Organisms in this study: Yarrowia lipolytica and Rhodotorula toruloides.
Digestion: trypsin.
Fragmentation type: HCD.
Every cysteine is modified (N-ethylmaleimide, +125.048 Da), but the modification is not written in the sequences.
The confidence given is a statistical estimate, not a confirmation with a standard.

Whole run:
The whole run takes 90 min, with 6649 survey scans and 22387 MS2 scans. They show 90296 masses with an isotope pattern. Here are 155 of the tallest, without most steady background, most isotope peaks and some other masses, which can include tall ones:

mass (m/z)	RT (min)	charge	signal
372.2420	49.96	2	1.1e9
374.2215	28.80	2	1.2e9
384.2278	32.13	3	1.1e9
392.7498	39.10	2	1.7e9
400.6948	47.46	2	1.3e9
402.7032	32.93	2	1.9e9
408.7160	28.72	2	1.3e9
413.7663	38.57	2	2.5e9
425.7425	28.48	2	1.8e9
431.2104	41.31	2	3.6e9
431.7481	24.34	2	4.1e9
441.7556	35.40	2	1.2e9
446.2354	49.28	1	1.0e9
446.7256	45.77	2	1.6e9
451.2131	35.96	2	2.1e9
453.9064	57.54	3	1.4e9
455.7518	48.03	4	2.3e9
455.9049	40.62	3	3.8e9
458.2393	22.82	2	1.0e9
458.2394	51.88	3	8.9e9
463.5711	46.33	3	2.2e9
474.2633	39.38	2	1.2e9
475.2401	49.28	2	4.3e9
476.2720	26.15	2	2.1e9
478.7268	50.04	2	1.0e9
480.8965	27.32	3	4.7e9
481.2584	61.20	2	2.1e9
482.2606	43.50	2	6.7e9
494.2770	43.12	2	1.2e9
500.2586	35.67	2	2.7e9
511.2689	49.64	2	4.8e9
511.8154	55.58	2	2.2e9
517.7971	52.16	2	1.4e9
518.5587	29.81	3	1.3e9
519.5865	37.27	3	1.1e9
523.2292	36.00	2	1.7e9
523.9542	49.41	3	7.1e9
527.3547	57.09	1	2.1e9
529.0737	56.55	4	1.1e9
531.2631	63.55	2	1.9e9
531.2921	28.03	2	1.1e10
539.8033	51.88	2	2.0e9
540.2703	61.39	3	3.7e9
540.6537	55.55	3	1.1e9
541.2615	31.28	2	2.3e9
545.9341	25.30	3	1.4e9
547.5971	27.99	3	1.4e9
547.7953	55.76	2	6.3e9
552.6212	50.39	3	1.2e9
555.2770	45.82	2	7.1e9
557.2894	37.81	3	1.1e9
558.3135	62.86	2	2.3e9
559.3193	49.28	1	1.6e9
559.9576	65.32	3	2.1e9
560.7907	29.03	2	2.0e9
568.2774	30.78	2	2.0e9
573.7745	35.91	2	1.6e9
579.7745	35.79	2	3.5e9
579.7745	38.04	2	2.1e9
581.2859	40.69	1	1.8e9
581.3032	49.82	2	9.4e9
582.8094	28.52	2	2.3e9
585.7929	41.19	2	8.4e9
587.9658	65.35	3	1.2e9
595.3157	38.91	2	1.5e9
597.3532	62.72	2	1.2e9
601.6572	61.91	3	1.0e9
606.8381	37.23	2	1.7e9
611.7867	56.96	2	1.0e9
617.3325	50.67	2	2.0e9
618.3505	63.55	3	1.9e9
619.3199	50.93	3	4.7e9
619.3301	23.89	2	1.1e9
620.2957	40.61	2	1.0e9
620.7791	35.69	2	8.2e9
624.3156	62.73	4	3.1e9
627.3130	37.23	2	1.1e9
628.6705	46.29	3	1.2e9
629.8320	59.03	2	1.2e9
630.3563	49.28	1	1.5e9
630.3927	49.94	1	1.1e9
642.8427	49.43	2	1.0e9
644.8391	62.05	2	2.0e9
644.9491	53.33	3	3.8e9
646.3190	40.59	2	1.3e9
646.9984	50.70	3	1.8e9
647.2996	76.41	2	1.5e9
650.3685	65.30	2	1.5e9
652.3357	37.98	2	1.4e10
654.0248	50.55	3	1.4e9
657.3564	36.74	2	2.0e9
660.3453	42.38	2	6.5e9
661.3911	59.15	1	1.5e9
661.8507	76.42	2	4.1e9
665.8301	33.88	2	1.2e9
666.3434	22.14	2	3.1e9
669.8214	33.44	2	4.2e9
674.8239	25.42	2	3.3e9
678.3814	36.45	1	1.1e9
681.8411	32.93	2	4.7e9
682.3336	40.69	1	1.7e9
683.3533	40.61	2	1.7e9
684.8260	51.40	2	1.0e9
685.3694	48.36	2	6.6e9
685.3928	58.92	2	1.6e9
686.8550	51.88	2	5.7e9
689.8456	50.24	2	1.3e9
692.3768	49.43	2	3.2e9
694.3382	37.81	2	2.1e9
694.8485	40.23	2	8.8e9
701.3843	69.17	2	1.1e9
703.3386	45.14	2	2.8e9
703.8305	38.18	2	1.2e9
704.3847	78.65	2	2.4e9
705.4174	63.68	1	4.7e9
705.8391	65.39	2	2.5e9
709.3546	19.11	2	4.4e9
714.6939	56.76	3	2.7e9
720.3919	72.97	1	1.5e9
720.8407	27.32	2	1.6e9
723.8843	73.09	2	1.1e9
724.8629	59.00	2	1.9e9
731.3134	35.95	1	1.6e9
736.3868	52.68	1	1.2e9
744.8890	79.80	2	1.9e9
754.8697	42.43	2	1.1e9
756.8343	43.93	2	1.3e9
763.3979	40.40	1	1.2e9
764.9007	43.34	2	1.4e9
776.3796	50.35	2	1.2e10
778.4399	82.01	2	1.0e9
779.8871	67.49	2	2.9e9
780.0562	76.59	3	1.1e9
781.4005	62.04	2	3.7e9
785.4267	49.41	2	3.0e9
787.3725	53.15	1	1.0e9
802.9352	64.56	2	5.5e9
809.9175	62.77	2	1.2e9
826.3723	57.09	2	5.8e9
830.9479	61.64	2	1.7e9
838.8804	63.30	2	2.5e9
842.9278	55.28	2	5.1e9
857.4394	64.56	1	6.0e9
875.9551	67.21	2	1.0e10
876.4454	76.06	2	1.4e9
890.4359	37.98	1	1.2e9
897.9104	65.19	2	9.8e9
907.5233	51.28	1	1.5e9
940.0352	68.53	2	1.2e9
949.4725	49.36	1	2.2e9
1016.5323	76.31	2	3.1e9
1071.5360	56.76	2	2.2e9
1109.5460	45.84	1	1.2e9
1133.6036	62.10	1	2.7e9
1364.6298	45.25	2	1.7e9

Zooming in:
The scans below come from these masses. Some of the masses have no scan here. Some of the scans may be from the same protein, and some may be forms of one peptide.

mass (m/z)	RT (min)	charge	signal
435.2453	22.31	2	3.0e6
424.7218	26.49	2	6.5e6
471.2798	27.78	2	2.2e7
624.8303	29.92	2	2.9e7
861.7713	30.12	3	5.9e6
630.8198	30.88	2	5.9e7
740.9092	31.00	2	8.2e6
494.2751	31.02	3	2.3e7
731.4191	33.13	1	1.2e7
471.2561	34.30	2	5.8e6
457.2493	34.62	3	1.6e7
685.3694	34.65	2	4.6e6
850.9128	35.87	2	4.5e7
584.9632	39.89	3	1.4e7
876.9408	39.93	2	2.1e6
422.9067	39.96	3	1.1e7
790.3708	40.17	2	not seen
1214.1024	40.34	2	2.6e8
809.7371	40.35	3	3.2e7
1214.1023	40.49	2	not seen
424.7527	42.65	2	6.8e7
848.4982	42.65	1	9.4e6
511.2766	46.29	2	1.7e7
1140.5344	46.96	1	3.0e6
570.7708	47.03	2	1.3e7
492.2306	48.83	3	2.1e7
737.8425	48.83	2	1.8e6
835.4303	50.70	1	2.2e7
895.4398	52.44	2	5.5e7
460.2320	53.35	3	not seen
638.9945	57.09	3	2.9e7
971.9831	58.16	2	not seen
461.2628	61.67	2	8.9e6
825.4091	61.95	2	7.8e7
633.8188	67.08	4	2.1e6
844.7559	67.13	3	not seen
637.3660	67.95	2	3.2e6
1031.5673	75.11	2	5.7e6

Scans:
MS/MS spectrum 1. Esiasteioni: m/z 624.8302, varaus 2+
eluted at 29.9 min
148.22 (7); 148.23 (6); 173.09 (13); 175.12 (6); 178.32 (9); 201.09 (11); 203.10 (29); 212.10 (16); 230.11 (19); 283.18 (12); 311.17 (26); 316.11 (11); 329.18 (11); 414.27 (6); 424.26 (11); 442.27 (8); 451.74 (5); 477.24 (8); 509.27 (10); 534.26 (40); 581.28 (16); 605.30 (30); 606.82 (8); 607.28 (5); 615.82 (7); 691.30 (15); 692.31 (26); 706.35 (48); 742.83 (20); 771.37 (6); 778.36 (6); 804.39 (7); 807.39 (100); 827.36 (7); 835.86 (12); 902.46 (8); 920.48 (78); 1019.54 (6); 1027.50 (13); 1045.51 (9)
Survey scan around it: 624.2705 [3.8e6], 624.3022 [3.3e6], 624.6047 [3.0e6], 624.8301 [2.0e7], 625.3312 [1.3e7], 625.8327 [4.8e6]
Candidates:
#1 GATVLTTAGSTNR - 99%
From: BY PROTMAP: gi|647401368|emb|CDR47556.1| RHTO0S14e05204g1_1 [Rhodosporidium toruloides] (FGENESH: predicted gene_2.713, A0A0K3C9Y5)
Marked peaks: 175.12 y1, 477.24 y4, 534.26 y5, 605.30 y6, 706.35 y7, 807.39 y8, 920.48 y9, 1019.54 y10, 230.11 b3, 329.18 b4, 442.27 b5, 902.46 y9-H2O, 451.74 y9-H2O^2+, 212.10 b3-H2O, 311.17 b4-H2O, 424.26 b5-H2O, 414.27 a5, 615.82 p-H2O^2+, 173.09 int AT, 203.10 int TT

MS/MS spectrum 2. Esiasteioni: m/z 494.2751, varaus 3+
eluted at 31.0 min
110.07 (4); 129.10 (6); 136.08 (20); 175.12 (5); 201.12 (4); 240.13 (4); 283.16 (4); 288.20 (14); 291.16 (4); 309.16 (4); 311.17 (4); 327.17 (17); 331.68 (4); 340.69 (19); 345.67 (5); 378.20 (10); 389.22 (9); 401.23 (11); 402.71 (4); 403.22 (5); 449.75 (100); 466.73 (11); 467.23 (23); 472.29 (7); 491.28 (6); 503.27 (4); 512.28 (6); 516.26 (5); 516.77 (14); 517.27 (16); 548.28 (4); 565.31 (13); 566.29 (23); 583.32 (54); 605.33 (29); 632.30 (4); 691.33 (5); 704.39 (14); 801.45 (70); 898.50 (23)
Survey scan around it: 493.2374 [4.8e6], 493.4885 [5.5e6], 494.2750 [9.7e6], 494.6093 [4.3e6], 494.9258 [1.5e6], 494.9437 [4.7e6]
Candidates:
#1 KQPGTAPPVNLSSGK - 99%
From: BY PROTMAP: gi|647401368|emb|CDR47556.1| RHTO0S14e05204g1_1 [Rhodosporidium toruloides] (FGENESH: predicted gene_2.713, A0A0K3C9Y5)
Marked peaks: 291.16 y3, 378.20 y4, 491.28 y5, 605.33 y6, 704.39 y7, 801.45 y8, 401.23 y8^2+, 898.50 y9, 449.75 y9^2+, 512.28 b5, 583.32 b6, 340.69 b7^2+, 389.22 b8^2+, 129.10 y1-H2O, 240.13 b2-NH3, 565.31 b6-H2O, 566.29 b6-NH3, 283.16 b6-H2O^2+, 201.12 int LS, 311.17 int PVN, 327.17 int PGTA

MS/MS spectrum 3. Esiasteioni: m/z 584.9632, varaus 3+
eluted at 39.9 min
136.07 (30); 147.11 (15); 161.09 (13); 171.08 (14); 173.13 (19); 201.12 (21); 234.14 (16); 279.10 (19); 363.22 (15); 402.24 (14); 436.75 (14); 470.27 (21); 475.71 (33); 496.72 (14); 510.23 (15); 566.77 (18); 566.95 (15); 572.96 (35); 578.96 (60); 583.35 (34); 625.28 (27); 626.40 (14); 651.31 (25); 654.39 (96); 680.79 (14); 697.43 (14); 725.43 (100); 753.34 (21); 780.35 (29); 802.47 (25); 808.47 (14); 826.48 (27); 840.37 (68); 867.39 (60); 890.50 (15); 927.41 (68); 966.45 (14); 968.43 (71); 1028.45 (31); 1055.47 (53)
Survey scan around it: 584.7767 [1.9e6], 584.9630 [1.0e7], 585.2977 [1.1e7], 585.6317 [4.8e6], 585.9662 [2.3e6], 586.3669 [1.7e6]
Candidates:
#1 LRAELAATSSQDEFSK - 99%
From: Protein GET1 (FGENESH: predicted gene_3.239, A0A0K3CBB8)
Marked peaks: 147.11 y1, 234.14 y2, 625.28 y5, 753.34 y6, 840.37 y7, 927.41 y8, 1028.45 y9, 470.27 b4, 583.35 b5, 654.39 b6, 725.43 b7, 363.22 b7^2+, 826.48 b8, 808.47 b8-H2O, 626.40 a6, 697.43 a7, 578.96 p-H2O^3+

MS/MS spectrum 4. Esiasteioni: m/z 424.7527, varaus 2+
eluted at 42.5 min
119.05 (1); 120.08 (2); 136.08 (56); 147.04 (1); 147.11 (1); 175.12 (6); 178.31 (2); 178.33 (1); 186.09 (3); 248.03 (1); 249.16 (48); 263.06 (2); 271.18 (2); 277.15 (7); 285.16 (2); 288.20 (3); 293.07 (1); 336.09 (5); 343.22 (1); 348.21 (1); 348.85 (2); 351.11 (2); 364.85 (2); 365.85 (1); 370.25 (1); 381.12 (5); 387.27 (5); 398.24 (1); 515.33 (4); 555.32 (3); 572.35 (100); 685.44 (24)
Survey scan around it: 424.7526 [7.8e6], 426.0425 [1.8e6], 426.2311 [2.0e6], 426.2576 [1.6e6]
Candidates:
#1 YLGQVLR - 99%
From: Arp2/3 complex 34 kDa subunit (FGENESH: predicted gene_15.254, A0A0K3CQY0)
Marked peaks: 175.12 y1, 288.20 y2, 387.27 y3, 515.33 y4, 572.35 y5, 685.44 y6, 343.22 y6^2+, 277.15 b2, 271.18 y2-NH3, 370.25 y3-NH3, 555.32 y5-NH3, 249.16 a2, 186.09 int GQ, 285.16 int GQV, 398.24 int LGQV, 136.08 immonium Y

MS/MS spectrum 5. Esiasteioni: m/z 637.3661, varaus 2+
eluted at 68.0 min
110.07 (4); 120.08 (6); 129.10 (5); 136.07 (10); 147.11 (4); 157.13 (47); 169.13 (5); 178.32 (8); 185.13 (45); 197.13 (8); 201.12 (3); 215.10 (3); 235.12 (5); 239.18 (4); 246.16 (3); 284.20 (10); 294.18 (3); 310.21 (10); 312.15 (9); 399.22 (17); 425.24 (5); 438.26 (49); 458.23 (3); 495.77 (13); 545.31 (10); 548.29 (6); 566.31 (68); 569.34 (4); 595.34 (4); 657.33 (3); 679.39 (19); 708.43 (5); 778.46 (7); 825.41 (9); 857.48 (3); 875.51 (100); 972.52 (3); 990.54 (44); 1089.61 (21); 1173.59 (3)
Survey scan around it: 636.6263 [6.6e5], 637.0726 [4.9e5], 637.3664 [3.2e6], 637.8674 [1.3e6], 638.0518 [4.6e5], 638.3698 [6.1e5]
Candidates: no peptide assigned

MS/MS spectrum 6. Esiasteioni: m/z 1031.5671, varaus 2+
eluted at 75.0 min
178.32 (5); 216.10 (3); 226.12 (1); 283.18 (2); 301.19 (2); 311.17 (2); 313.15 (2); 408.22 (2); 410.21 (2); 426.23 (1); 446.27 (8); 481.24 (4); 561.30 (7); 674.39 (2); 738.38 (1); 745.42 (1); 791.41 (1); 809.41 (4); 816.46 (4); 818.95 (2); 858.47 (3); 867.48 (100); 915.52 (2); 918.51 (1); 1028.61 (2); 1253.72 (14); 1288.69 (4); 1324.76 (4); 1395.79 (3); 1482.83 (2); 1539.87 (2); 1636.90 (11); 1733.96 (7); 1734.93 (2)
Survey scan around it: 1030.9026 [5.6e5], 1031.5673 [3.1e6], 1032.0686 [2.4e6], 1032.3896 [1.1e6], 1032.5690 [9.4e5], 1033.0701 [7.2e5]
Candidates:
#1 AGSLPPGSAAPQLVAAIN[Deamidated]GLTR - 99%
From: BY PROTMAP: gi|647399240|emb|CDR43805.1| RHTO0S08e06018g1_1 [Rhodosporidium toruloides] (FGENESH: predicted gene_5.502, A0A0K3CIN7)
Marked peaks: 446.27 y4, 561.30 y5, 674.39 y6, 745.42 y7, 816.46 y8, 1028.61 y10, 1253.72 y12, 1324.76 y13, 1395.79 y14, 1482.83 y15, 1636.90 y17, 818.95 y17^2+, 1733.96 y18, 867.48 y18^2+, 216.10 b3, 426.23 b5, 738.38 b9, 809.41 b10, 858.47 y18-H2O^2+, 311.17 b4-H2O, 408.22 b5-H2O, 791.41 b10-H2O, 226.12 int PQ, 313.15 int PGSA, 410.21 int PPGSA, 481.24 int PPGSAA

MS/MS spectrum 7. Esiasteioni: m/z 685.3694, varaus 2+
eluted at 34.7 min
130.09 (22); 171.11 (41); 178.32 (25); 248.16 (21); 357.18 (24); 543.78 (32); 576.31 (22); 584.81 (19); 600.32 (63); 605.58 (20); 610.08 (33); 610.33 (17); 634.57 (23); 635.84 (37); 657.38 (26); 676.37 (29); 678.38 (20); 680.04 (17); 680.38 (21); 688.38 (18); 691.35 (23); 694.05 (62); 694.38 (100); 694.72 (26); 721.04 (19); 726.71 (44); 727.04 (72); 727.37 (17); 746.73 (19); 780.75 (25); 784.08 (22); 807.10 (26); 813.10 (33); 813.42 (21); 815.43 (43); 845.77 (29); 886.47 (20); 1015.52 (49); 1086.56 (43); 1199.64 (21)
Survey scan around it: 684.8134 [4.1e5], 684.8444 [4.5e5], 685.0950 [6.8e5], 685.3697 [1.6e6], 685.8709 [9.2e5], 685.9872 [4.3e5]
Candidates:
#1 VALAEAHTLSETK - 99%
From: RRM domain-containing protein (AAT19DRAFT_10641, A0A2S9ZZD8)
Marked peaks: 248.16 y2, 678.38 y6, 815.43 y7, 886.47 y8, 1015.52 y9, 1086.56 y10, 543.78 y10^2+, 1199.64 y11, 600.32 y11^2+, 635.84 y12^2+, 171.11 b2, 130.09 y1-NH3, 676.37 p-H2O^2+

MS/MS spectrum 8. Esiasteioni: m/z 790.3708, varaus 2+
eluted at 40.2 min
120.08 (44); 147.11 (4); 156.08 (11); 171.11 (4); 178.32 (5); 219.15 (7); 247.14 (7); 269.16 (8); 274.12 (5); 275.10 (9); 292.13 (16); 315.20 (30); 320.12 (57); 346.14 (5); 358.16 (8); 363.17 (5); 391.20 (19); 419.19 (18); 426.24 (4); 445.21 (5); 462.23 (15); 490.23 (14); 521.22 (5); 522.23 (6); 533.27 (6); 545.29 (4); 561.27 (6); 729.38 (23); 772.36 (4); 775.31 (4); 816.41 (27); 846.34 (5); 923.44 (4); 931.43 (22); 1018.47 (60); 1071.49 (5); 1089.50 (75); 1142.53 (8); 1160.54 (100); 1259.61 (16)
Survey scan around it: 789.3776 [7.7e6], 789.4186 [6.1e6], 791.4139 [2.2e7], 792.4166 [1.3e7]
Candidates:
#1 DGFVAASDSPSTEPAK isolated at M+1 - 99%
From: BY PROTMAP: gi|647399240|emb|CDR43805.1| RHTO0S08e06018g1_1 [Rhodosporidium toruloides] (FGENESH: predicted gene_5.502, A0A0K3CIN7)
Marked peaks: 147.11 y1, 315.20 y3, 545.29 y5, 729.38 y7, 816.41 y8, 931.43 y9, 1018.47 y10, 1089.50 y11, 1160.54 y12, 1259.61 y13, 320.12 b3, 419.19 b4, 490.23 b5, 561.27 b6, 426.24 y4-H2O, 1071.49 y11-H2O, 1142.53 y12-H2O, 292.13 a3, 391.20 a4, 462.23 a5, 533.27 a6, 171.11 int VA, 219.15 int FV-CO, 247.14 int FV, 120.08 immonium F

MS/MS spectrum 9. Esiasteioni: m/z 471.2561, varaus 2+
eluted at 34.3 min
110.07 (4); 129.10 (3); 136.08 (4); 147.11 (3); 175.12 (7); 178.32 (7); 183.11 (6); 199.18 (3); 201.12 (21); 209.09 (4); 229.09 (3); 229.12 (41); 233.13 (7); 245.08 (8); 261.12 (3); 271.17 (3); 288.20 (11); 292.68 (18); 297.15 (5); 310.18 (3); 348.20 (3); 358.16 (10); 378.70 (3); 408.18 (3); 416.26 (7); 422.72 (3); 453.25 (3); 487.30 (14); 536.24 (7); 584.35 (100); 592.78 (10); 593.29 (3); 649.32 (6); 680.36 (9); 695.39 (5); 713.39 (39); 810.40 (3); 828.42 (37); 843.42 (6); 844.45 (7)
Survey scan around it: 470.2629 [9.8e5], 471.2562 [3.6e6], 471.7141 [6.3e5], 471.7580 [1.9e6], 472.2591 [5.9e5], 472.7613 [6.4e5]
Candidates:
#1 LDEPAQLR - 99%
From: RRM domain-containing protein (AAT19DRAFT_10641, A0A2S9ZZD8)
Marked peaks: 175.12 y1, 288.20 y2, 416.26 y3, 487.30 y4, 584.35 y5, 292.68 y5^2+, 713.39 y6, 828.42 y7, 229.12 b2, 358.16 b3, 271.17 y2-NH3, 695.39 y6-H2O, 348.20 y6-H2O^2+, 810.40 y7-H2O, 201.12 a2, 245.08 int DE, 297.15 int PAQ

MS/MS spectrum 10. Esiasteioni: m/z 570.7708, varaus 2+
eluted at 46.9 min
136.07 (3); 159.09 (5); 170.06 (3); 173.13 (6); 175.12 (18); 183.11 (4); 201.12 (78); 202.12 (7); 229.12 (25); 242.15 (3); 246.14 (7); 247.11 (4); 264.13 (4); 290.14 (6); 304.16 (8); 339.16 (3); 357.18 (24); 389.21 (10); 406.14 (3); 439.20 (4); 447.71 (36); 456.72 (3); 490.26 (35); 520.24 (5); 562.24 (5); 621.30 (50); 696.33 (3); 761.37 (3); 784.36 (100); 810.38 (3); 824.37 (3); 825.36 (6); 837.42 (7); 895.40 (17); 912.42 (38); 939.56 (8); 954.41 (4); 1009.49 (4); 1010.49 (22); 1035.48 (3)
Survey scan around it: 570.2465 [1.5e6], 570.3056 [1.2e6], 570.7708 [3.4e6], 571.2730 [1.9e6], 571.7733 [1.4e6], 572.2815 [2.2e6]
Candidates:
#1 DLQYMTVDR - 99%
From: BY PROTMAP: gi|647401368|emb|CDR47556.1| RHTO0S14e05204g1_1 [Rhodosporidium toruloides] (FGENESH: predicted gene_2.713, A0A0K3C9Y5)
Marked peaks: 175.12 y1, 290.14 y2, 389.21 y3, 490.26 y4, 621.30 y5, 784.36 y6, 912.42 y7, 456.72 y7^2+, 229.12 b2, 357.18 b3, 520.24 b4, 895.40 y7-NH3, 447.71 y7-H2O^2+, 339.16 b3-H2O, 201.12 a2, 242.15 int LQ, 136.07 immonium Y

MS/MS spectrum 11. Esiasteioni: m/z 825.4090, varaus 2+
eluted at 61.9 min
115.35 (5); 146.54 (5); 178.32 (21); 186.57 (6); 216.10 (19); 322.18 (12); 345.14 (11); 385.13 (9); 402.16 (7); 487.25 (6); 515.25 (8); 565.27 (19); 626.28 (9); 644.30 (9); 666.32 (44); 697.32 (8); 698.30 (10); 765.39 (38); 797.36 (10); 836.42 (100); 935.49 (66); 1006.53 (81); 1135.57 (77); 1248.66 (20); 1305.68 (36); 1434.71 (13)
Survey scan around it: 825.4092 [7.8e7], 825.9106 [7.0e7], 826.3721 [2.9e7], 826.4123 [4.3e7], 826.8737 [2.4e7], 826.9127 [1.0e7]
Candidates:
#1 TNEGLEAVAVTGGEFR - 99%
From: 3-hydroxyanthranilate 3,4-dioxygenase (FGENESH: predicted gene_1.208, A0A0K3C6S6)
Marked peaks: 322.18 y2, 565.27 y5, 666.32 y6, 765.39 y7, 836.42 y8, 935.49 y9, 1006.53 y10, 1135.57 y11, 1248.66 y12, 1305.68 y13, 1434.71 y14, 216.10 b2, 345.14 b3, 402.16 b4, 515.25 b5, 385.13 b4-NH3, 626.28 b6-H2O, 697.32 b7-H2O, 698.30 b7-NH3, 487.25 a5

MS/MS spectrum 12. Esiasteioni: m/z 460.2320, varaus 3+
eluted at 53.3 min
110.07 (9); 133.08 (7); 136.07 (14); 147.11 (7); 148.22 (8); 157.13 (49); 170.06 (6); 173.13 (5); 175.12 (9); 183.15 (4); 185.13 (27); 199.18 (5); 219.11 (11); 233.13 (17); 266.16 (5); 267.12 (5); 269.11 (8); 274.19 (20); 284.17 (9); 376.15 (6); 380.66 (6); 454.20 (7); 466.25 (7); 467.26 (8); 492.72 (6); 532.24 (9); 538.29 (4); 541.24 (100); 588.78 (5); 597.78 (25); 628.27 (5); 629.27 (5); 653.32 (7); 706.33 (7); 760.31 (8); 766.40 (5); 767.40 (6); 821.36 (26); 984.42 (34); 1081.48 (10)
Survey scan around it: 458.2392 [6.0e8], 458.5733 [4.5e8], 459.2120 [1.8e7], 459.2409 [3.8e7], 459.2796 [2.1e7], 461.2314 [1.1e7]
Candidates: unknown

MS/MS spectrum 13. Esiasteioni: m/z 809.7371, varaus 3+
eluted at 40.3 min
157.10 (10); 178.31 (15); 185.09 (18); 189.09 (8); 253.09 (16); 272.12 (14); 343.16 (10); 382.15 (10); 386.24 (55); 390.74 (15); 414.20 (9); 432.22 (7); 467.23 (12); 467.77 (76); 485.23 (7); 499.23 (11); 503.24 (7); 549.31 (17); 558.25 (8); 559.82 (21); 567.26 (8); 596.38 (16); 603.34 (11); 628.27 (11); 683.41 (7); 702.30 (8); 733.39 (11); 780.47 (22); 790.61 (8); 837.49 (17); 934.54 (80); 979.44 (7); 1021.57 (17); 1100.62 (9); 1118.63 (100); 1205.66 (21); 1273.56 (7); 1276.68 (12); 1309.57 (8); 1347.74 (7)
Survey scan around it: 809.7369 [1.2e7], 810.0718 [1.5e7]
Candidates:
#1 TSTAAASTSNSTAASPSPGPSPIPAAK - 99%
From: Transcription elongation factor (FGENESH: predicted gene_2.605, A0A0K3CAK6)
Marked peaks: 386.24 y4, 596.38 y6, 683.41 y7, 780.47 y8, 390.74 y8^2+, 837.49 y9, 934.54 y10, 467.77 y10^2+, 1021.57 y11, 1118.63 y12, 559.82 y12^2+, 1205.66 y13, 603.34 y13^2+, 1276.68 y14, 1347.74 y15, 189.09 b2, 432.22 b5, 503.24 b6, 979.44 b11, 1309.57 b15, 1100.62 y12-H2O, 272.12 b3-H2O, 343.16 b4-H2O, 414.20 b5-H2O, 485.23 b6-H2O, 157.10 int SP-CO, 185.09 int SP, 549.31 int PGPSPI

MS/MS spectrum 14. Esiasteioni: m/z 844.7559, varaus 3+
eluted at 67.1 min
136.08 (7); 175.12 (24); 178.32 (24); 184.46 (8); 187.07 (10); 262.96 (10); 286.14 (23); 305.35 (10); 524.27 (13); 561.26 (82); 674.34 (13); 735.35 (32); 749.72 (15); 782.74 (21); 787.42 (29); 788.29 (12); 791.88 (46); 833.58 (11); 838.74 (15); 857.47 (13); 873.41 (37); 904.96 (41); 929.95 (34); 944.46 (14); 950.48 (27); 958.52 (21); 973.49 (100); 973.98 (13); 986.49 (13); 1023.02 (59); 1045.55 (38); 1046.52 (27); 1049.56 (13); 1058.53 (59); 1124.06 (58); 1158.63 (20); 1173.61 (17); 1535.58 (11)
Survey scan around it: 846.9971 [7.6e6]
Candidates:
#1 GEVMAVHYRPEEAIYLIPSSDR - 99%
From: Arp2/3 complex 34 kDa subunit (FGENESH: predicted gene_15.254, A0A0K3CQY0)
Marked peaks: 175.12 y1, 561.26 y5, 674.34 y6, 787.42 y7, 950.48 y8, 904.96 y15^2+, 973.49 y16^2+, 1023.02 y17^2+, 1058.53 y18^2+, 1124.06 y19^2+, 1173.61 y20^2+, 187.07 b2, 286.14 b3, 735.35 b13^2+, 791.88 b14^2+, 873.41 b15^2+, 929.95 b16^2+, 986.49 b17^2+, 1045.55 y9-H2O, 838.74 p-H2O^3+, 136.08 immonium Y

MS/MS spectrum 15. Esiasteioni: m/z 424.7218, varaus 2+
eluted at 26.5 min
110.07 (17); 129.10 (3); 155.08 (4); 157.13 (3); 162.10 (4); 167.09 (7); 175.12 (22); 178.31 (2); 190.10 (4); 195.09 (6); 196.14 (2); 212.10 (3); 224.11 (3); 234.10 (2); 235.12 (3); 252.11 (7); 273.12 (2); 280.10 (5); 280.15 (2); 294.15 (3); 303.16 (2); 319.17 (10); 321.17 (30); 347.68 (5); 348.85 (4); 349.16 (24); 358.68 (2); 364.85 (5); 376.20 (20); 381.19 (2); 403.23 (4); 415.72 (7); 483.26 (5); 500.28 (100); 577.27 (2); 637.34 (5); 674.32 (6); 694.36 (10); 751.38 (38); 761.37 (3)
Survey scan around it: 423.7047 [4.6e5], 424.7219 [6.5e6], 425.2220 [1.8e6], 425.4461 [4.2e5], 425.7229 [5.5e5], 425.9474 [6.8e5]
Candidates: no confident match

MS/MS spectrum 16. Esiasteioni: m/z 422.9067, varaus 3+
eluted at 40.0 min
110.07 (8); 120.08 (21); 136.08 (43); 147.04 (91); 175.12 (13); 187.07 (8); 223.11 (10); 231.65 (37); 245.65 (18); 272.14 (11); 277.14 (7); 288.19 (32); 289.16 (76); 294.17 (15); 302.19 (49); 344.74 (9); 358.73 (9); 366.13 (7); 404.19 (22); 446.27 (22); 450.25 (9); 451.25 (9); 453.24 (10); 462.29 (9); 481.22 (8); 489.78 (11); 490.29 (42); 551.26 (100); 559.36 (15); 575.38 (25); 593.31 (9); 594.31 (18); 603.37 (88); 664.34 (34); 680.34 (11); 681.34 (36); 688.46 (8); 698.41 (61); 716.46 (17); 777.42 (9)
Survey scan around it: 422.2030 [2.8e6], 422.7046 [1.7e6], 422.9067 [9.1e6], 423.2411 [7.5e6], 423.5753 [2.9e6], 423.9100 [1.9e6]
Candidates:
#1 HRPVLIFDNR - 99%
From: Alpha/Beta hydrolase fold (FGENESH: predicted gene_7.527, A0A0K3CM98)
Marked peaks: 175.12 y1, 289.16 y2, 404.19 y3, 551.26 y4, 664.34 y5, 777.42 y6, 294.17 b2, 490.29 b4, 245.65 b4^2+, 603.37 b5, 302.19 b5^2+, 716.46 b6, 358.73 b6^2+, 489.78 b8^2+, 272.14 y2-NH3, 277.14 b2-NH3, 462.29 a4, 575.38 a5, 688.46 a6, 110.07 immonium H, 120.08 immonium F

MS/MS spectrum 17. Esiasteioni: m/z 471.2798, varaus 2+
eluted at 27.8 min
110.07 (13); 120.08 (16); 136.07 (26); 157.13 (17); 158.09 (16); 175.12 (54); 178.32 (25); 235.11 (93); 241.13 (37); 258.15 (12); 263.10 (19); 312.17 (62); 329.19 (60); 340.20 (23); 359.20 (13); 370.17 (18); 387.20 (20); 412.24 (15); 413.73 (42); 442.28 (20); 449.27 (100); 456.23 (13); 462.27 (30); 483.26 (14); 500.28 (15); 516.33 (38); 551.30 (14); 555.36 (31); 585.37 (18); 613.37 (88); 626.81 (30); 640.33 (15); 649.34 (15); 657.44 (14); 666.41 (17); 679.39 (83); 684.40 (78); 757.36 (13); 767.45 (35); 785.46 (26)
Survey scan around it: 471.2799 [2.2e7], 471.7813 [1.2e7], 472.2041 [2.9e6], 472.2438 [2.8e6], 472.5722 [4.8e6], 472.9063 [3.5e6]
Candidates:
#1 TRELLPGR - 99%
From: Acyl-coenzyme A oxidase (RHTO0S_11e00430g, A0A061B6E1)
Marked peaks: 175.12 y1, 329.19 y3, 442.28 y4, 555.36 y5, 684.40 y6, 258.15 b2, 387.20 b3, 500.28 b4, 613.37 b5, 767.45 b7, 158.09 y1-NH3, 312.17 y3-NH3, 412.24 y7-NH3^2+, 241.13 b2-NH3, 370.17 b3-NH3, 483.26 b4-NH3, 359.20 a3, 585.37 a5, 462.27 p-H2O^2+

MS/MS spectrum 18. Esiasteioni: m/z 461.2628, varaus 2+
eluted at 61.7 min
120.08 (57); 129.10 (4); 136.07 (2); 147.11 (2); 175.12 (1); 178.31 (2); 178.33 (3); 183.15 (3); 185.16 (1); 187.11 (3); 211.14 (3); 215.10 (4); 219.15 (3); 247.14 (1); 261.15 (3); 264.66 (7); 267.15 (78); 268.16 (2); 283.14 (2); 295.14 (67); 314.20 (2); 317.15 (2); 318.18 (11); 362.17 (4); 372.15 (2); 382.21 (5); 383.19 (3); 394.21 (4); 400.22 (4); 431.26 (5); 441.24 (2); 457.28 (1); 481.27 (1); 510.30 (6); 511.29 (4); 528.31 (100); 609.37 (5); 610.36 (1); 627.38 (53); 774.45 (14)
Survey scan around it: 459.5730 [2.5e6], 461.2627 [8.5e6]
Candidates:
#1 FFVPLGNK - 99%
From: BY PROTMAP: gi|647397673|emb|CDR40909.1| RHTO0S05e08636g1_1 [Rhodosporidium toruloides] (FGENESH: predicted gene_12.213, A0A0K3CNC3)
Marked peaks: 147.11 y1, 261.15 y2, 318.18 y3, 431.26 y4, 528.31 y5, 264.66 y5^2+, 627.38 y6, 314.20 y6^2+, 774.45 y7, 295.14 b2, 394.21 b3, 129.10 y1-H2O, 511.29 y5-NH3, 610.36 y6-NH3, 267.15 a2, 183.15 int PL-CO, 211.14 int PL, 219.15 int FV-CO, 247.14 int FV, 268.16 int PLG, 382.21 int PLGN, 457.28 int FVPL, 120.08 immonium F

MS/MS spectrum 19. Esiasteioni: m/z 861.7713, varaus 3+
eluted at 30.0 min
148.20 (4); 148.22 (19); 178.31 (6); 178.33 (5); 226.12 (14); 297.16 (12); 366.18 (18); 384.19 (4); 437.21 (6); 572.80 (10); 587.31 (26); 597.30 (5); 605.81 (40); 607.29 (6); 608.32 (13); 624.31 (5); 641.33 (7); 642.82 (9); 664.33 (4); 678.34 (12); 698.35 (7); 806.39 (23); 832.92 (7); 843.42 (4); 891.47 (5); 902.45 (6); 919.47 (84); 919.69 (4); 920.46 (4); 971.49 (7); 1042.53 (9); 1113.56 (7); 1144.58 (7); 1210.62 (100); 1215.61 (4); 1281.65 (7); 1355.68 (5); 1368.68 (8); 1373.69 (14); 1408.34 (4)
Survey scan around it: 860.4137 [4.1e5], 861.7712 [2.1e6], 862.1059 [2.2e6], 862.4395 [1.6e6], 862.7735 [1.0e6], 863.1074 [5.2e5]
Candidates:
#1 NVQHQAQLPQASAPAAQQQPSQQK - 99%
From: BY PROTMAP: gi|647399240|emb|CDR43805.1| RHTO0S08e06018g1_1 [Rhodosporidium toruloides] (FGENESH: predicted gene_5.502, A0A0K3CIN7)
Marked peaks: 587.31 y5, 843.42 y7, 971.49 y8, 1042.53 y9, 1113.56 y10, 1210.62 y11, 605.81 y11^2+, 1281.65 y12, 641.33 y12^2+, 1368.68 y13, 832.92 y16^2+, 607.29 b5, 678.34 b6, 806.39 b7, 919.47 b8, 1144.58 b10, 572.80 b10^2+, 1215.61 b11, 608.32 b11^2+, 1373.69 b13, 698.35 y6-NH3, 597.30 y11-NH3^2+, 902.45 b8-NH3, 642.82 b12-H2O^2+, 1355.68 b13-H2O, 226.12 int PQ, 297.16 int PQA, 384.19 int PQAS, 624.31 int PAAQQQ

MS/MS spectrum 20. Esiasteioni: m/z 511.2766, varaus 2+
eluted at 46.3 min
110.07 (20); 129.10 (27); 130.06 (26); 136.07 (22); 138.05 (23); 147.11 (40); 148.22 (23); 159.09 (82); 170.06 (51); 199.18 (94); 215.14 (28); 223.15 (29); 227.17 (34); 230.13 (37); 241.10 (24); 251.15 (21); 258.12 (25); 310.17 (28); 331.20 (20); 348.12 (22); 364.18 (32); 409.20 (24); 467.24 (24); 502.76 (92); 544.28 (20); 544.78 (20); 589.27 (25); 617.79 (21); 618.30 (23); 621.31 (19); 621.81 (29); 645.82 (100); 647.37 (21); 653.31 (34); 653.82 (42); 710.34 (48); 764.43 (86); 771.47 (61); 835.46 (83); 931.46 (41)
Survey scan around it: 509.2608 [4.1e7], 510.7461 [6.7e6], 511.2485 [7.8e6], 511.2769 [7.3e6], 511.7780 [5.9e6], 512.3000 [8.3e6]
Candidates:
#1 WAGNALVYK - 99%
From: RHTO0S06e07118g1_1 (RHTO0S_06e07118g, A0A061B4A5)
Marked peaks: 147.11 y1, 310.17 y2, 764.43 y7, 835.46 y8, 258.12 b2, 129.10 y1-H2O, 230.13 a2, 502.76 p-NH3^2+, 136.07 immonium Y, 159.09 immonium W

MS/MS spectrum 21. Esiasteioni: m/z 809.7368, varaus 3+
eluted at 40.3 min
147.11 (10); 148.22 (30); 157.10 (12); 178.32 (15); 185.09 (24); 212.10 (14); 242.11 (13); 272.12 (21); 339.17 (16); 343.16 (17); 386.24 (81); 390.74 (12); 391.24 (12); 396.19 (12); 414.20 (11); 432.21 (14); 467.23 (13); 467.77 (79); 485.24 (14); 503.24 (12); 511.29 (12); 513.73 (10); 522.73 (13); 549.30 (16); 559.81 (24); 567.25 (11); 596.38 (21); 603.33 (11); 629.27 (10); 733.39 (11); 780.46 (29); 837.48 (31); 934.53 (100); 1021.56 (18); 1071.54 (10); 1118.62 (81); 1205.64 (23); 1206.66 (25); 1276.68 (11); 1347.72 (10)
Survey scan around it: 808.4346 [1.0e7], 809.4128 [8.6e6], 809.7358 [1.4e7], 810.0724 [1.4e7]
Same precursor as scan 13 and at about the same time. The peaks in common include scan 13's y10^2+, y11, y12, y12^2+, y13, y13^2+, y14 and y15.
Candidates:
#1 TSTAAASTSNSTAASPSPGPSPIPAAK - 99%
From: Transcription elongation factor (FGENESH: predicted gene_2.605, A0A0K3CAK6)
Marked peaks: 147.11 y1, 386.24 y4, 596.38 y6, 780.46 y8, 390.74 y8^2+, 837.48 y9, 934.53 y10, 467.77 y10^2+, 1021.56 y11, 511.29 y11^2+, 1118.62 y12, 559.81 y12^2+, 1205.64 y13, 603.33 y13^2+, 1276.68 y14, 1347.72 y15, 432.21 b5, 503.24 b6, 272.12 b3-H2O, 343.16 b4-H2O, 414.20 b5-H2O, 485.24 b6-H2O, 157.10 int SP-CO, 185.09 int SP, 242.11 int SPG, 339.17 int PSPG, 549.30 int PGPSPI, 391.24 y8^2+ isotope

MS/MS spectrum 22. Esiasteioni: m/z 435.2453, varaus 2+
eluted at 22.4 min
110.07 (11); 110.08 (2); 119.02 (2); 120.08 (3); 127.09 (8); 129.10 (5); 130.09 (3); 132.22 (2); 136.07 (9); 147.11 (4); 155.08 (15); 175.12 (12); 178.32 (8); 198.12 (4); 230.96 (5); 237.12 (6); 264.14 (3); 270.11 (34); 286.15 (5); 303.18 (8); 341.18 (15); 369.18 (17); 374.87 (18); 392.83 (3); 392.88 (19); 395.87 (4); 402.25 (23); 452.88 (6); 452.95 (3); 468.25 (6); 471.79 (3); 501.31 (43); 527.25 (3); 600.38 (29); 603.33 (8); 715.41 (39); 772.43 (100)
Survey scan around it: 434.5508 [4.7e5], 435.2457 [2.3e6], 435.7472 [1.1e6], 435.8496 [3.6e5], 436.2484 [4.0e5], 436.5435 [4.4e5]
Candidates:
#1 PGDVVVQR - 99%
From: RHTO0S06e01772g1_1 (RHTO0S_06e01772g, A0A061B353)
Marked peaks: 175.12 y1, 303.18 y2, 402.25 y3, 501.31 y4, 600.38 y5, 715.41 y6, 772.43 y7, 155.08 b2, 270.11 b3, 369.18 b4, 468.25 b5, 286.15 y2-NH3, 127.09 a2, 341.18 a4

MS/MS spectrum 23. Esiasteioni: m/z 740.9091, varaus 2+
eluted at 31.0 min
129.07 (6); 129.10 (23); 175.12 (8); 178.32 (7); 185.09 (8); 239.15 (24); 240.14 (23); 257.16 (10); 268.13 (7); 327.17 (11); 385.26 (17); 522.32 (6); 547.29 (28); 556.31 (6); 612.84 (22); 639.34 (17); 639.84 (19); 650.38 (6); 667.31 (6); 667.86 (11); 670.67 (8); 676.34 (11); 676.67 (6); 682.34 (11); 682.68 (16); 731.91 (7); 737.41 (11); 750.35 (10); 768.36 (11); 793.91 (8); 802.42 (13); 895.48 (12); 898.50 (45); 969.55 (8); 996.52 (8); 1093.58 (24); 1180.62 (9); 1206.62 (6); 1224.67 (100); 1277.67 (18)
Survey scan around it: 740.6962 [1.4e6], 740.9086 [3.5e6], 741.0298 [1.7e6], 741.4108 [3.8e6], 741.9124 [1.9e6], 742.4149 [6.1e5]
Candidates:
#1 KQPGTAPPVNLSSGK - 90%
From: BY PROTMAP: gi|647401368|emb|CDR47556.1| RHTO0S14e05204g1_1 [Rhodosporidium toruloides] (FGENESH: predicted gene_2.713, A0A0K3C9Y5)
Marked peaks: 898.50 y9, 969.55 y10, 1224.67 y13, 612.84 y13^2+, 257.16 b2, 667.86 b14^2+, 129.10 y1-H2O, 239.15 b2-H2O, 240.14 b2-NH3, 731.91 p-H2O^2+, 327.17 int PGTA

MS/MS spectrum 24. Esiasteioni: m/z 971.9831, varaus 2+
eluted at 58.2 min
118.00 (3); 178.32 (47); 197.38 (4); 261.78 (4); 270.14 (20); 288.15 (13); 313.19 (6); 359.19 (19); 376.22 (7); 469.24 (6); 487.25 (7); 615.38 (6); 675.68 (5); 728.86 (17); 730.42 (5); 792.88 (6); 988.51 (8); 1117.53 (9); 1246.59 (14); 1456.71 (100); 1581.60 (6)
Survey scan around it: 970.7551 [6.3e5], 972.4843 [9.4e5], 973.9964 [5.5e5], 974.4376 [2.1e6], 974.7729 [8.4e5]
Candidates:
#1 SSLAQPLEEEEDQQLVK - 99%
From: Uncharacterized protein (AAT19DRAFT_15055, A0A2T0A9P6)
Marked peaks: 615.38 y5, 730.42 y6, 988.51 y8, 1117.53 y9, 1246.59 y10, 1456.71 y12, 728.86 y12^2+, 792.88 y13^2+, 288.15 b3, 359.19 b4, 487.25 b5, 270.14 b3-H2O, 469.24 b5-H2O, 313.19 int LAQ

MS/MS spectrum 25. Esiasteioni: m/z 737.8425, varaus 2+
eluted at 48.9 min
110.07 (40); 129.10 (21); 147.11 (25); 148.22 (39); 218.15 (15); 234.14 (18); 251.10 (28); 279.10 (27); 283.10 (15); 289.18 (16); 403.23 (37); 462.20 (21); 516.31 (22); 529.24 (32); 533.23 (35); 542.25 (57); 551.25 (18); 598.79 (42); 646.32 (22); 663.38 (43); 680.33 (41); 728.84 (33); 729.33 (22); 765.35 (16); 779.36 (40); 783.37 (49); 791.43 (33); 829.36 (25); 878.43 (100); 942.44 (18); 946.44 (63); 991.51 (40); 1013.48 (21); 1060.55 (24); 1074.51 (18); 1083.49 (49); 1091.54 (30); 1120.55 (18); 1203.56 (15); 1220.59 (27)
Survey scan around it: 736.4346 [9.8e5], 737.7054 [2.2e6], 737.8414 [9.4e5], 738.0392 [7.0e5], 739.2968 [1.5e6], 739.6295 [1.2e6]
Candidates:
#1 DYLHYHIACSK - 99%
From: Arp2/3 complex 34 kDa subunit (FGENESH: predicted gene_15.254, A0A0K3CQY0)
Marked peaks: 147.11 y1, 234.14 y2, 462.20 y3, 533.23 y4, 646.32 y5, 783.37 y6, 946.44 y7, 1083.49 y8, 542.25 y8^2+, 598.79 y9^2+, 680.33 y10^2+, 279.10 b2, 529.24 b4, 829.36 b6, 942.44 b7, 1013.48 b8, 129.10 y1-H2O, 251.10 a2, 729.33 p-NH3^2+, 110.07 immonium H

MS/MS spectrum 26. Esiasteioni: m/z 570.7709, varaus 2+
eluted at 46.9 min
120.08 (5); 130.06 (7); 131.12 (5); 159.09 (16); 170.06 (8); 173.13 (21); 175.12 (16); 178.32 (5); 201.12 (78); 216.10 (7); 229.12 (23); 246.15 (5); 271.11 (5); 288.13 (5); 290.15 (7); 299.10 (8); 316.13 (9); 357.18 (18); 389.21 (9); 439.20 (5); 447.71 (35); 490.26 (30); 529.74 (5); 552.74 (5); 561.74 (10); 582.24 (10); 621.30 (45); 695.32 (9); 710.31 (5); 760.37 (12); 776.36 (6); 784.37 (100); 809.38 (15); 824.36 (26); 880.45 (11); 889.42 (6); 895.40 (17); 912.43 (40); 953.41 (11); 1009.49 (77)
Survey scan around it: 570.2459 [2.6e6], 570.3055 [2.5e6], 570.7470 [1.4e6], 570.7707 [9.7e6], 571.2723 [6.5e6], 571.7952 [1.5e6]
Same precursor as scan 10 and at about the same time. The peaks in common include that scan's b3, y1, y2, y3, y4, y5, y6 and y7.
Candidates:
#1 DLQYMTVDR - 99%
From: BY PROTMAP: gi|647401368|emb|CDR47556.1| RHTO0S14e05204g1_1 [Rhodosporidium toruloides] (FGENESH: predicted gene_2.713, A0A0K3C9Y5)
Marked peaks: 175.12 y1, 290.15 y2, 389.21 y3, 490.26 y4, 621.30 y5, 784.37 y6, 912.43 y7, 229.12 b2, 357.18 b3, 895.40 y7-NH3, 447.71 y7-H2O^2+, 201.12 a2
Looks chimeric with: WEELMM[Oxidation]ER, charge 2, m/z 570.25; its peaks: 316.13 b2, 582.24 y4, 695.32 y5, 824.36 y6, 953.41 y7

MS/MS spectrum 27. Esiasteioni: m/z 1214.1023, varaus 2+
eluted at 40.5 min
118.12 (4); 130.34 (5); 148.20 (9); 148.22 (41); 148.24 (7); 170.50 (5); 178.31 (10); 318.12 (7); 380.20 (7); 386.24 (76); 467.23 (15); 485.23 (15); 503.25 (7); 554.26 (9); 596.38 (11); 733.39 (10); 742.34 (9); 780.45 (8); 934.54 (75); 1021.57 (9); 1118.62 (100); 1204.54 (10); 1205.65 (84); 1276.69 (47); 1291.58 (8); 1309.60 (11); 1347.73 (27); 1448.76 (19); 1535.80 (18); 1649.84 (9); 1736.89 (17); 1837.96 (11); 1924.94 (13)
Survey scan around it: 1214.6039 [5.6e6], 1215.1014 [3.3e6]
The same neutral mass as scan 13, in a different charge state and at about the same time. The peaks in common include that scan's y6, y8, y10, y11, y12, y13, y14 and y15.
Candidates:
#1 TSTAAASTSNSTAASPSPGPSPIPAAK - 99%
From: Transcription elongation factor (FGENESH: predicted gene_2.605, A0A0K3CAK6)
Marked peaks: 386.24 y4, 596.38 y6, 780.45 y8, 934.54 y10, 1021.57 y11, 1118.62 y12, 1205.65 y13, 1276.69 y14, 1347.73 y15, 1448.76 y16, 1535.80 y17, 1649.84 y18, 1736.89 y19, 1837.96 y20, 1924.94 y21, 503.25 b6, 1309.60 b15, 485.23 b6-H2O, 1204.54 b14-H2O, 1291.58 b15-H2O

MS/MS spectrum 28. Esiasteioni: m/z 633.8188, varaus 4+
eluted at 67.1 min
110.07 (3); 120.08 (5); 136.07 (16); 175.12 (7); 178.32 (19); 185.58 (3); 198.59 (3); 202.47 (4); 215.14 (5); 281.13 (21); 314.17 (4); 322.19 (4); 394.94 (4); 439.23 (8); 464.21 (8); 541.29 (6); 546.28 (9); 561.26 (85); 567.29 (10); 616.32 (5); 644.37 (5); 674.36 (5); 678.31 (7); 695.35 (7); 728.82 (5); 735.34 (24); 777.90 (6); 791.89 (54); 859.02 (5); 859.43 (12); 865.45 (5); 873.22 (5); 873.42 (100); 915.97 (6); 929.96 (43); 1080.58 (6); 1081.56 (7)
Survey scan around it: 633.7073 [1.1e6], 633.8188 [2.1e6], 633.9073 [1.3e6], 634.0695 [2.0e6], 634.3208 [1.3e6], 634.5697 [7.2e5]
Same neutral mass as scan 14, at another charge and at about the same time. The peaks in common include scan 14's b13^2+, b14^2+, b15^2+, b16^2+, y1 and y5.
Candidates:
#1 GEVMAVHYRPEEAIYLIPSSDR - 90%
From: Arp2/3 complex 34 kDa subunit (FGENESH: predicted gene_15.254, A0A0K3CQY0)
Marked peaks: 175.12 y1, 464.21 y4, 561.26 y5, 281.13 y5^2+, 735.34 b13^2+, 791.89 b14^2+, 873.42 b15^2+, 929.96 b16^2+, 110.07 immonium H, 136.07 immonium Y

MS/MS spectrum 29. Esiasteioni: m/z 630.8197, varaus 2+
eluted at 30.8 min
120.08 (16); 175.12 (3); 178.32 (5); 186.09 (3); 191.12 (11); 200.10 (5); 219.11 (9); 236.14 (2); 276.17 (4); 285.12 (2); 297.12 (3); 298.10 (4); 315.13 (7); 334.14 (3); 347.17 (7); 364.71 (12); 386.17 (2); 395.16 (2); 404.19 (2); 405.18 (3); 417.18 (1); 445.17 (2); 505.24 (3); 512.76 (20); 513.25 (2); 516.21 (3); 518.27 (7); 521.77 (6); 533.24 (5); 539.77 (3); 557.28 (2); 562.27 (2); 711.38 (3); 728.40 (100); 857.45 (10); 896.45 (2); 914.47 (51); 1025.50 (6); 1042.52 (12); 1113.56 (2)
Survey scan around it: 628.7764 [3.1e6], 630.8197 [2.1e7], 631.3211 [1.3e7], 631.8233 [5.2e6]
Candidates:
#1 FAQGEPLNQTR - 99%
From: Acyl-coenzyme A oxidase (RHTO0S_11e00430g, A0A061B6E1)
Marked peaks: 175.12 y1, 276.17 y2, 518.27 y4, 728.40 y6, 364.71 y6^2+, 857.45 y7, 914.47 y8, 1042.52 y9, 521.77 y9^2+, 1113.56 y10, 557.28 y10^2+, 219.11 b2, 347.17 b3, 404.19 b4, 533.24 b5, 711.38 y6-NH3, 1025.50 y9-NH3, 512.76 y9-H2O^2+, 513.25 y9-NH3^2+, 516.21 b5-NH3, 191.12 a2, 505.24 a5, 186.09 int QG, 200.10 int AQ, 297.12 int QGE-H2O, 315.13 int QGE, 386.17 int AQGE, 120.08 immonium F

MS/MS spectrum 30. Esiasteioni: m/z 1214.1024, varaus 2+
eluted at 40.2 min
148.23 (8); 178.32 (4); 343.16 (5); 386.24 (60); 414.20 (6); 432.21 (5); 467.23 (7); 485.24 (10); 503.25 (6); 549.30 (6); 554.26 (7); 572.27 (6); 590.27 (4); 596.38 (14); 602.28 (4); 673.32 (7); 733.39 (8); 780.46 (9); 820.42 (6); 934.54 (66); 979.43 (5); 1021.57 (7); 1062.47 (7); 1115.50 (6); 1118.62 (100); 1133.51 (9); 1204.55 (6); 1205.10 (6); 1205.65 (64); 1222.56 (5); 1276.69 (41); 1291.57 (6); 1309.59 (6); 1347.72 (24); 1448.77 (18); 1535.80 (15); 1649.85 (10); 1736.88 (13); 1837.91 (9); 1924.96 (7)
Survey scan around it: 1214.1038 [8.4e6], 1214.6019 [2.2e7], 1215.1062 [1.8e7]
Same precursor as scan 27 and at about the same time. The peaks in common include scan 27's y13, y14, y15, y16, y17, y18, y19 and y21.
Candidates:
#1 TSTAAASTSNSTAASPSPGPSPIPAAK - 99%
From: Transcription elongation factor (FGENESH: predicted gene_2.605, A0A0K3CAK6)
Marked peaks: 386.24 y4, 596.38 y6, 780.46 y8, 934.54 y10, 1021.57 y11, 1118.62 y12, 1205.65 y13, 1276.69 y14, 1347.72 y15, 1448.77 y16, 1535.80 y17, 1649.85 y18, 1736.88 y19, 1837.91 y20, 1924.96 y21, 432.21 b5, 503.25 b6, 590.27 b7, 979.43 b11, 1222.56 b14, 1309.59 b15, 343.16 b4-H2O, 414.20 b5-H2O, 485.24 b6-H2O, 572.27 b7-H2O, 673.32 b8-H2O, 1062.47 b12-H2O, 1133.51 b13-H2O, 1204.55 b14-H2O, 1291.57 b15-H2O, 1205.10 p-H2O^2+, 549.30 int PGPSPI

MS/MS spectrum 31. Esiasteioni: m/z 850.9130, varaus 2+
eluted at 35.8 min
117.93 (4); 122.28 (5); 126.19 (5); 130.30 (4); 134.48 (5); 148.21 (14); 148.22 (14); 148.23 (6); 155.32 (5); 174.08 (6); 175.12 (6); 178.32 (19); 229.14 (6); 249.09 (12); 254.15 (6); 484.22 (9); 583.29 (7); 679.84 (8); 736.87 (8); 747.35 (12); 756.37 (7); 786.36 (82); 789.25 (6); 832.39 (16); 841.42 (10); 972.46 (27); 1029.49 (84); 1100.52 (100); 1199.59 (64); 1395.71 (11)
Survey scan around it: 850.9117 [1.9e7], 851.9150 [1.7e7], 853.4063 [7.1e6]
Candidates:
#1 M[Oxidation]TGPVVAGPQGMQQQR - 99%
From: BY PROTMAP: gi|647399240|emb|CDR43805.1| RHTO0S08e06018g1_1 [Rhodosporidium toruloides] (FGENESH: predicted gene_5.502, A0A0K3CIN7)
Marked peaks: 175.12 y1, 747.35 y6, 972.46 y8, 1029.49 y9, 1100.52 y10, 1199.59 y11, 1395.71 y13, 249.09 b2, 484.22 b5-H2O, 583.29 b6-H2O, 254.15 int GPV

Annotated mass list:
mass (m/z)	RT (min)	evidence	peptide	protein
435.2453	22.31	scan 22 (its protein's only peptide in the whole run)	PGDVVVQR	RHTO0S06e01772g1_1 (A0A061B353) (rests on one peptide)
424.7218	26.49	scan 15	unlabelled	-
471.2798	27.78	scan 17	TRELLPGR	Acyl-coenzyme A oxidase (A0A061B6E1)
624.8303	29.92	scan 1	GATVLTTAGSTNR	BY PROTMAP: gi|647401368|emb|CDR47556.1| RHTO0S14e05204g1_1 [Rhodosporidium toruloides] (A0A0K3C9Y5)
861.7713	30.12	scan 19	NVQHQAQLPQASAPAAQQQPSQQK	BY PROTMAP: gi|647399240|emb|CDR43805.1| RHTO0S08e06018g1_1 [Rhodosporidium toruloides] (A0A0K3CIN7)
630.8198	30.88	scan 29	FAQGEPLNQTR	Acyl-coenzyme A oxidase (A0A061B6E1)
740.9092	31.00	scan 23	KQPGTAPPVNLSSGK	BY PROTMAP: gi|647401368|emb|CDR47556.1| RHTO0S14e05204g1_1 [Rhodosporidium toruloides] (A0A0K3C9Y5)
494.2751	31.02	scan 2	KQPGTAPPVNLSSGK	BY PROTMAP: gi|647401368|emb|CDR47556.1| RHTO0S14e05204g1_1 [Rhodosporidium toruloides] (A0A0K3C9Y5)
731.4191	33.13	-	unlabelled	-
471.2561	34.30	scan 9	LDEPAQLR	RRM domain-containing protein (A0A2S9ZZD8)
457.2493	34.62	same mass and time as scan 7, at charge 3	VALAEAHTLSETK	RRM domain-containing protein (A0A2S9ZZD8)
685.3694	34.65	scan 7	VALAEAHTLSETK	RRM domain-containing protein (A0A2S9ZZD8)
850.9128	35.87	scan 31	M[Oxidation]TGPVVAGPQGMQQQR	BY PROTMAP: gi|647399240|emb|CDR43805.1| RHTO0S08e06018g1_1 [Rhodosporidium toruloides] (A0A0K3CIN7)
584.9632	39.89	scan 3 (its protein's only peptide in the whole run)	LRAELAATSSQDEFSK	Protein GET1 (A0A0K3CBB8) (rests on one peptide)
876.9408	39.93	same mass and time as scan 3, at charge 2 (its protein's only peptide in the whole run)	LRAELAATSSQDEFSK	Protein GET1 (A0A0K3CBB8) (rests on one peptide)
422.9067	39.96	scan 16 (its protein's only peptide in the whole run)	HRPVLIFDNR	Alpha/Beta hydrolase fold (A0A0K3CM98) (rests on one peptide)
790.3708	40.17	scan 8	DGFVAASDSPSTEPAK isolated at M+1	BY PROTMAP: gi|647399240|emb|CDR43805.1| RHTO0S08e06018g1_1 [Rhodosporidium toruloides] (A0A0K3CIN7)
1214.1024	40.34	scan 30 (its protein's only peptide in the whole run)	TSTAAASTSNSTAASPSPGPSPIPAAK	Transcription elongation factor (A0A0K3CAK6) (rests on one peptide)
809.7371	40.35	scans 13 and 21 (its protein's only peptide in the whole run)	TSTAAASTSNSTAASPSPGPSPIPAAK	Transcription elongation factor (A0A0K3CAK6) (rests on one peptide)
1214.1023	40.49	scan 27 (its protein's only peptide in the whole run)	TSTAAASTSNSTAASPSPGPSPIPAAK	Transcription elongation factor (A0A0K3CAK6) (rests on one peptide)
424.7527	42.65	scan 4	YLGQVLR	Arp2/3 complex 34 kDa subunit (A0A0K3CQY0)
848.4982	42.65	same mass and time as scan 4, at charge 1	YLGQVLR	Arp2/3 complex 34 kDa subunit (A0A0K3CQY0)
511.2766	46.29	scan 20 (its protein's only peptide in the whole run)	WAGNALVYK	RHTO0S06e07118g1_1 (A0A061B4A5) (rests on one peptide)
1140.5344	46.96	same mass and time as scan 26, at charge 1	DLQYMTVDR	BY PROTMAP: gi|647401368|emb|CDR47556.1| RHTO0S14e05204g1_1 [Rhodosporidium toruloides] (A0A0K3C9Y5)
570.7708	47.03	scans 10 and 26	DLQYMTVDR	BY PROTMAP: gi|647401368|emb|CDR47556.1| RHTO0S14e05204g1_1 [Rhodosporidium toruloides] (A0A0K3C9Y5)
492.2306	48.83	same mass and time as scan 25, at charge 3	DYLHYHIACSK	Arp2/3 complex 34 kDa subunit (A0A0K3CQY0)
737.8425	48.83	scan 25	DYLHYHIACSK	Arp2/3 complex 34 kDa subunit (A0A0K3CQY0)
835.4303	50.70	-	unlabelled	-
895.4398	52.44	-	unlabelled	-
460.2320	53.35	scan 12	unlabelled	-
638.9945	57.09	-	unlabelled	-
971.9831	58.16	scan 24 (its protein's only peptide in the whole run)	SSLAQPLEEEEDQQLVK	Uncharacterized protein (A0A2T0A9P6) (rests on one peptide)
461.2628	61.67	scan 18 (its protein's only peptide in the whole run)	FFVPLGNK	BY PROTMAP: gi|647397673|emb|CDR40909.1| RHTO0S05e08636g1_1 [Rhodosporidium toruloides] (A0A0K3CNC3) (rests on one peptide)
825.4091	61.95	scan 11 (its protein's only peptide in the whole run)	TNEGLEAVAVTGGEFR	3-hydroxyanthranilate 3,4-dioxygenase (A0A0K3C6S6) (rests on one peptide)
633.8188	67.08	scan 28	GEVMAVHYRPEEAIYLIPSSDR	Arp2/3 complex 34 kDa subunit (A0A0K3CQY0)
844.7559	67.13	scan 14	GEVMAVHYRPEEAIYLIPSSDR	Arp2/3 complex 34 kDa subunit (A0A0K3CQY0)
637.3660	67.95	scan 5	unlabelled	-
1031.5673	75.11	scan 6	AGSLPPGSAAPQLVAAIN[Deamidated]GLTR	BY PROTMAP: gi|647399240|emb|CDR43805.1| RHTO0S08e06018g1_1 [Rhodosporidium toruloides] (A0A0K3CIN7)

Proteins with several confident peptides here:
- Scans 1, 2, 10, 23 and 26: 3 peptides of BY PROTMAP: gi|647401368|emb|CDR47556.1| RHTO0S14e05204g1_1 [Rhodosporidium toruloides] (FGENESH: predicted gene_2.713, A0A0K3C9Y5). These scans cover residues 148-156 and 418-445 of its 767 residues.
- Scans 4, 14, 25 and 28: 3 peptides of Arp2/3 complex 34 kDa subunit (FGENESH: predicted gene_15.254, A0A0K3CQY0). These scans cover residues 11-17, 149-170 and 262-272 of its 315 residues.
- Scans 6, 8, 19 and 31: 4 peptides of BY PROTMAP: gi|647399240|emb|CDR43805.1| RHTO0S08e06018g1_1 [Rhodosporidium toruloides] (FGENESH: predicted gene_5.502, A0A0K3CIN7). These scans cover residues 526-541, 618-639, 652-675 and 702-717 of its 867 residues.
- Scans 7 and 9: 2 peptides of RRM domain-containing protein (AAT19DRAFT_10641, A0A2S9ZZD8). These scans cover residues 198-205 and 455-467 of its 822 residues.
- Scans 17 and 29: 2 peptides of Acyl-coenzyme A oxidase (RHTO0S_11e00430g, A0A061B6E1). These scans cover residues 239-246 and 668-678 of its 702 residues.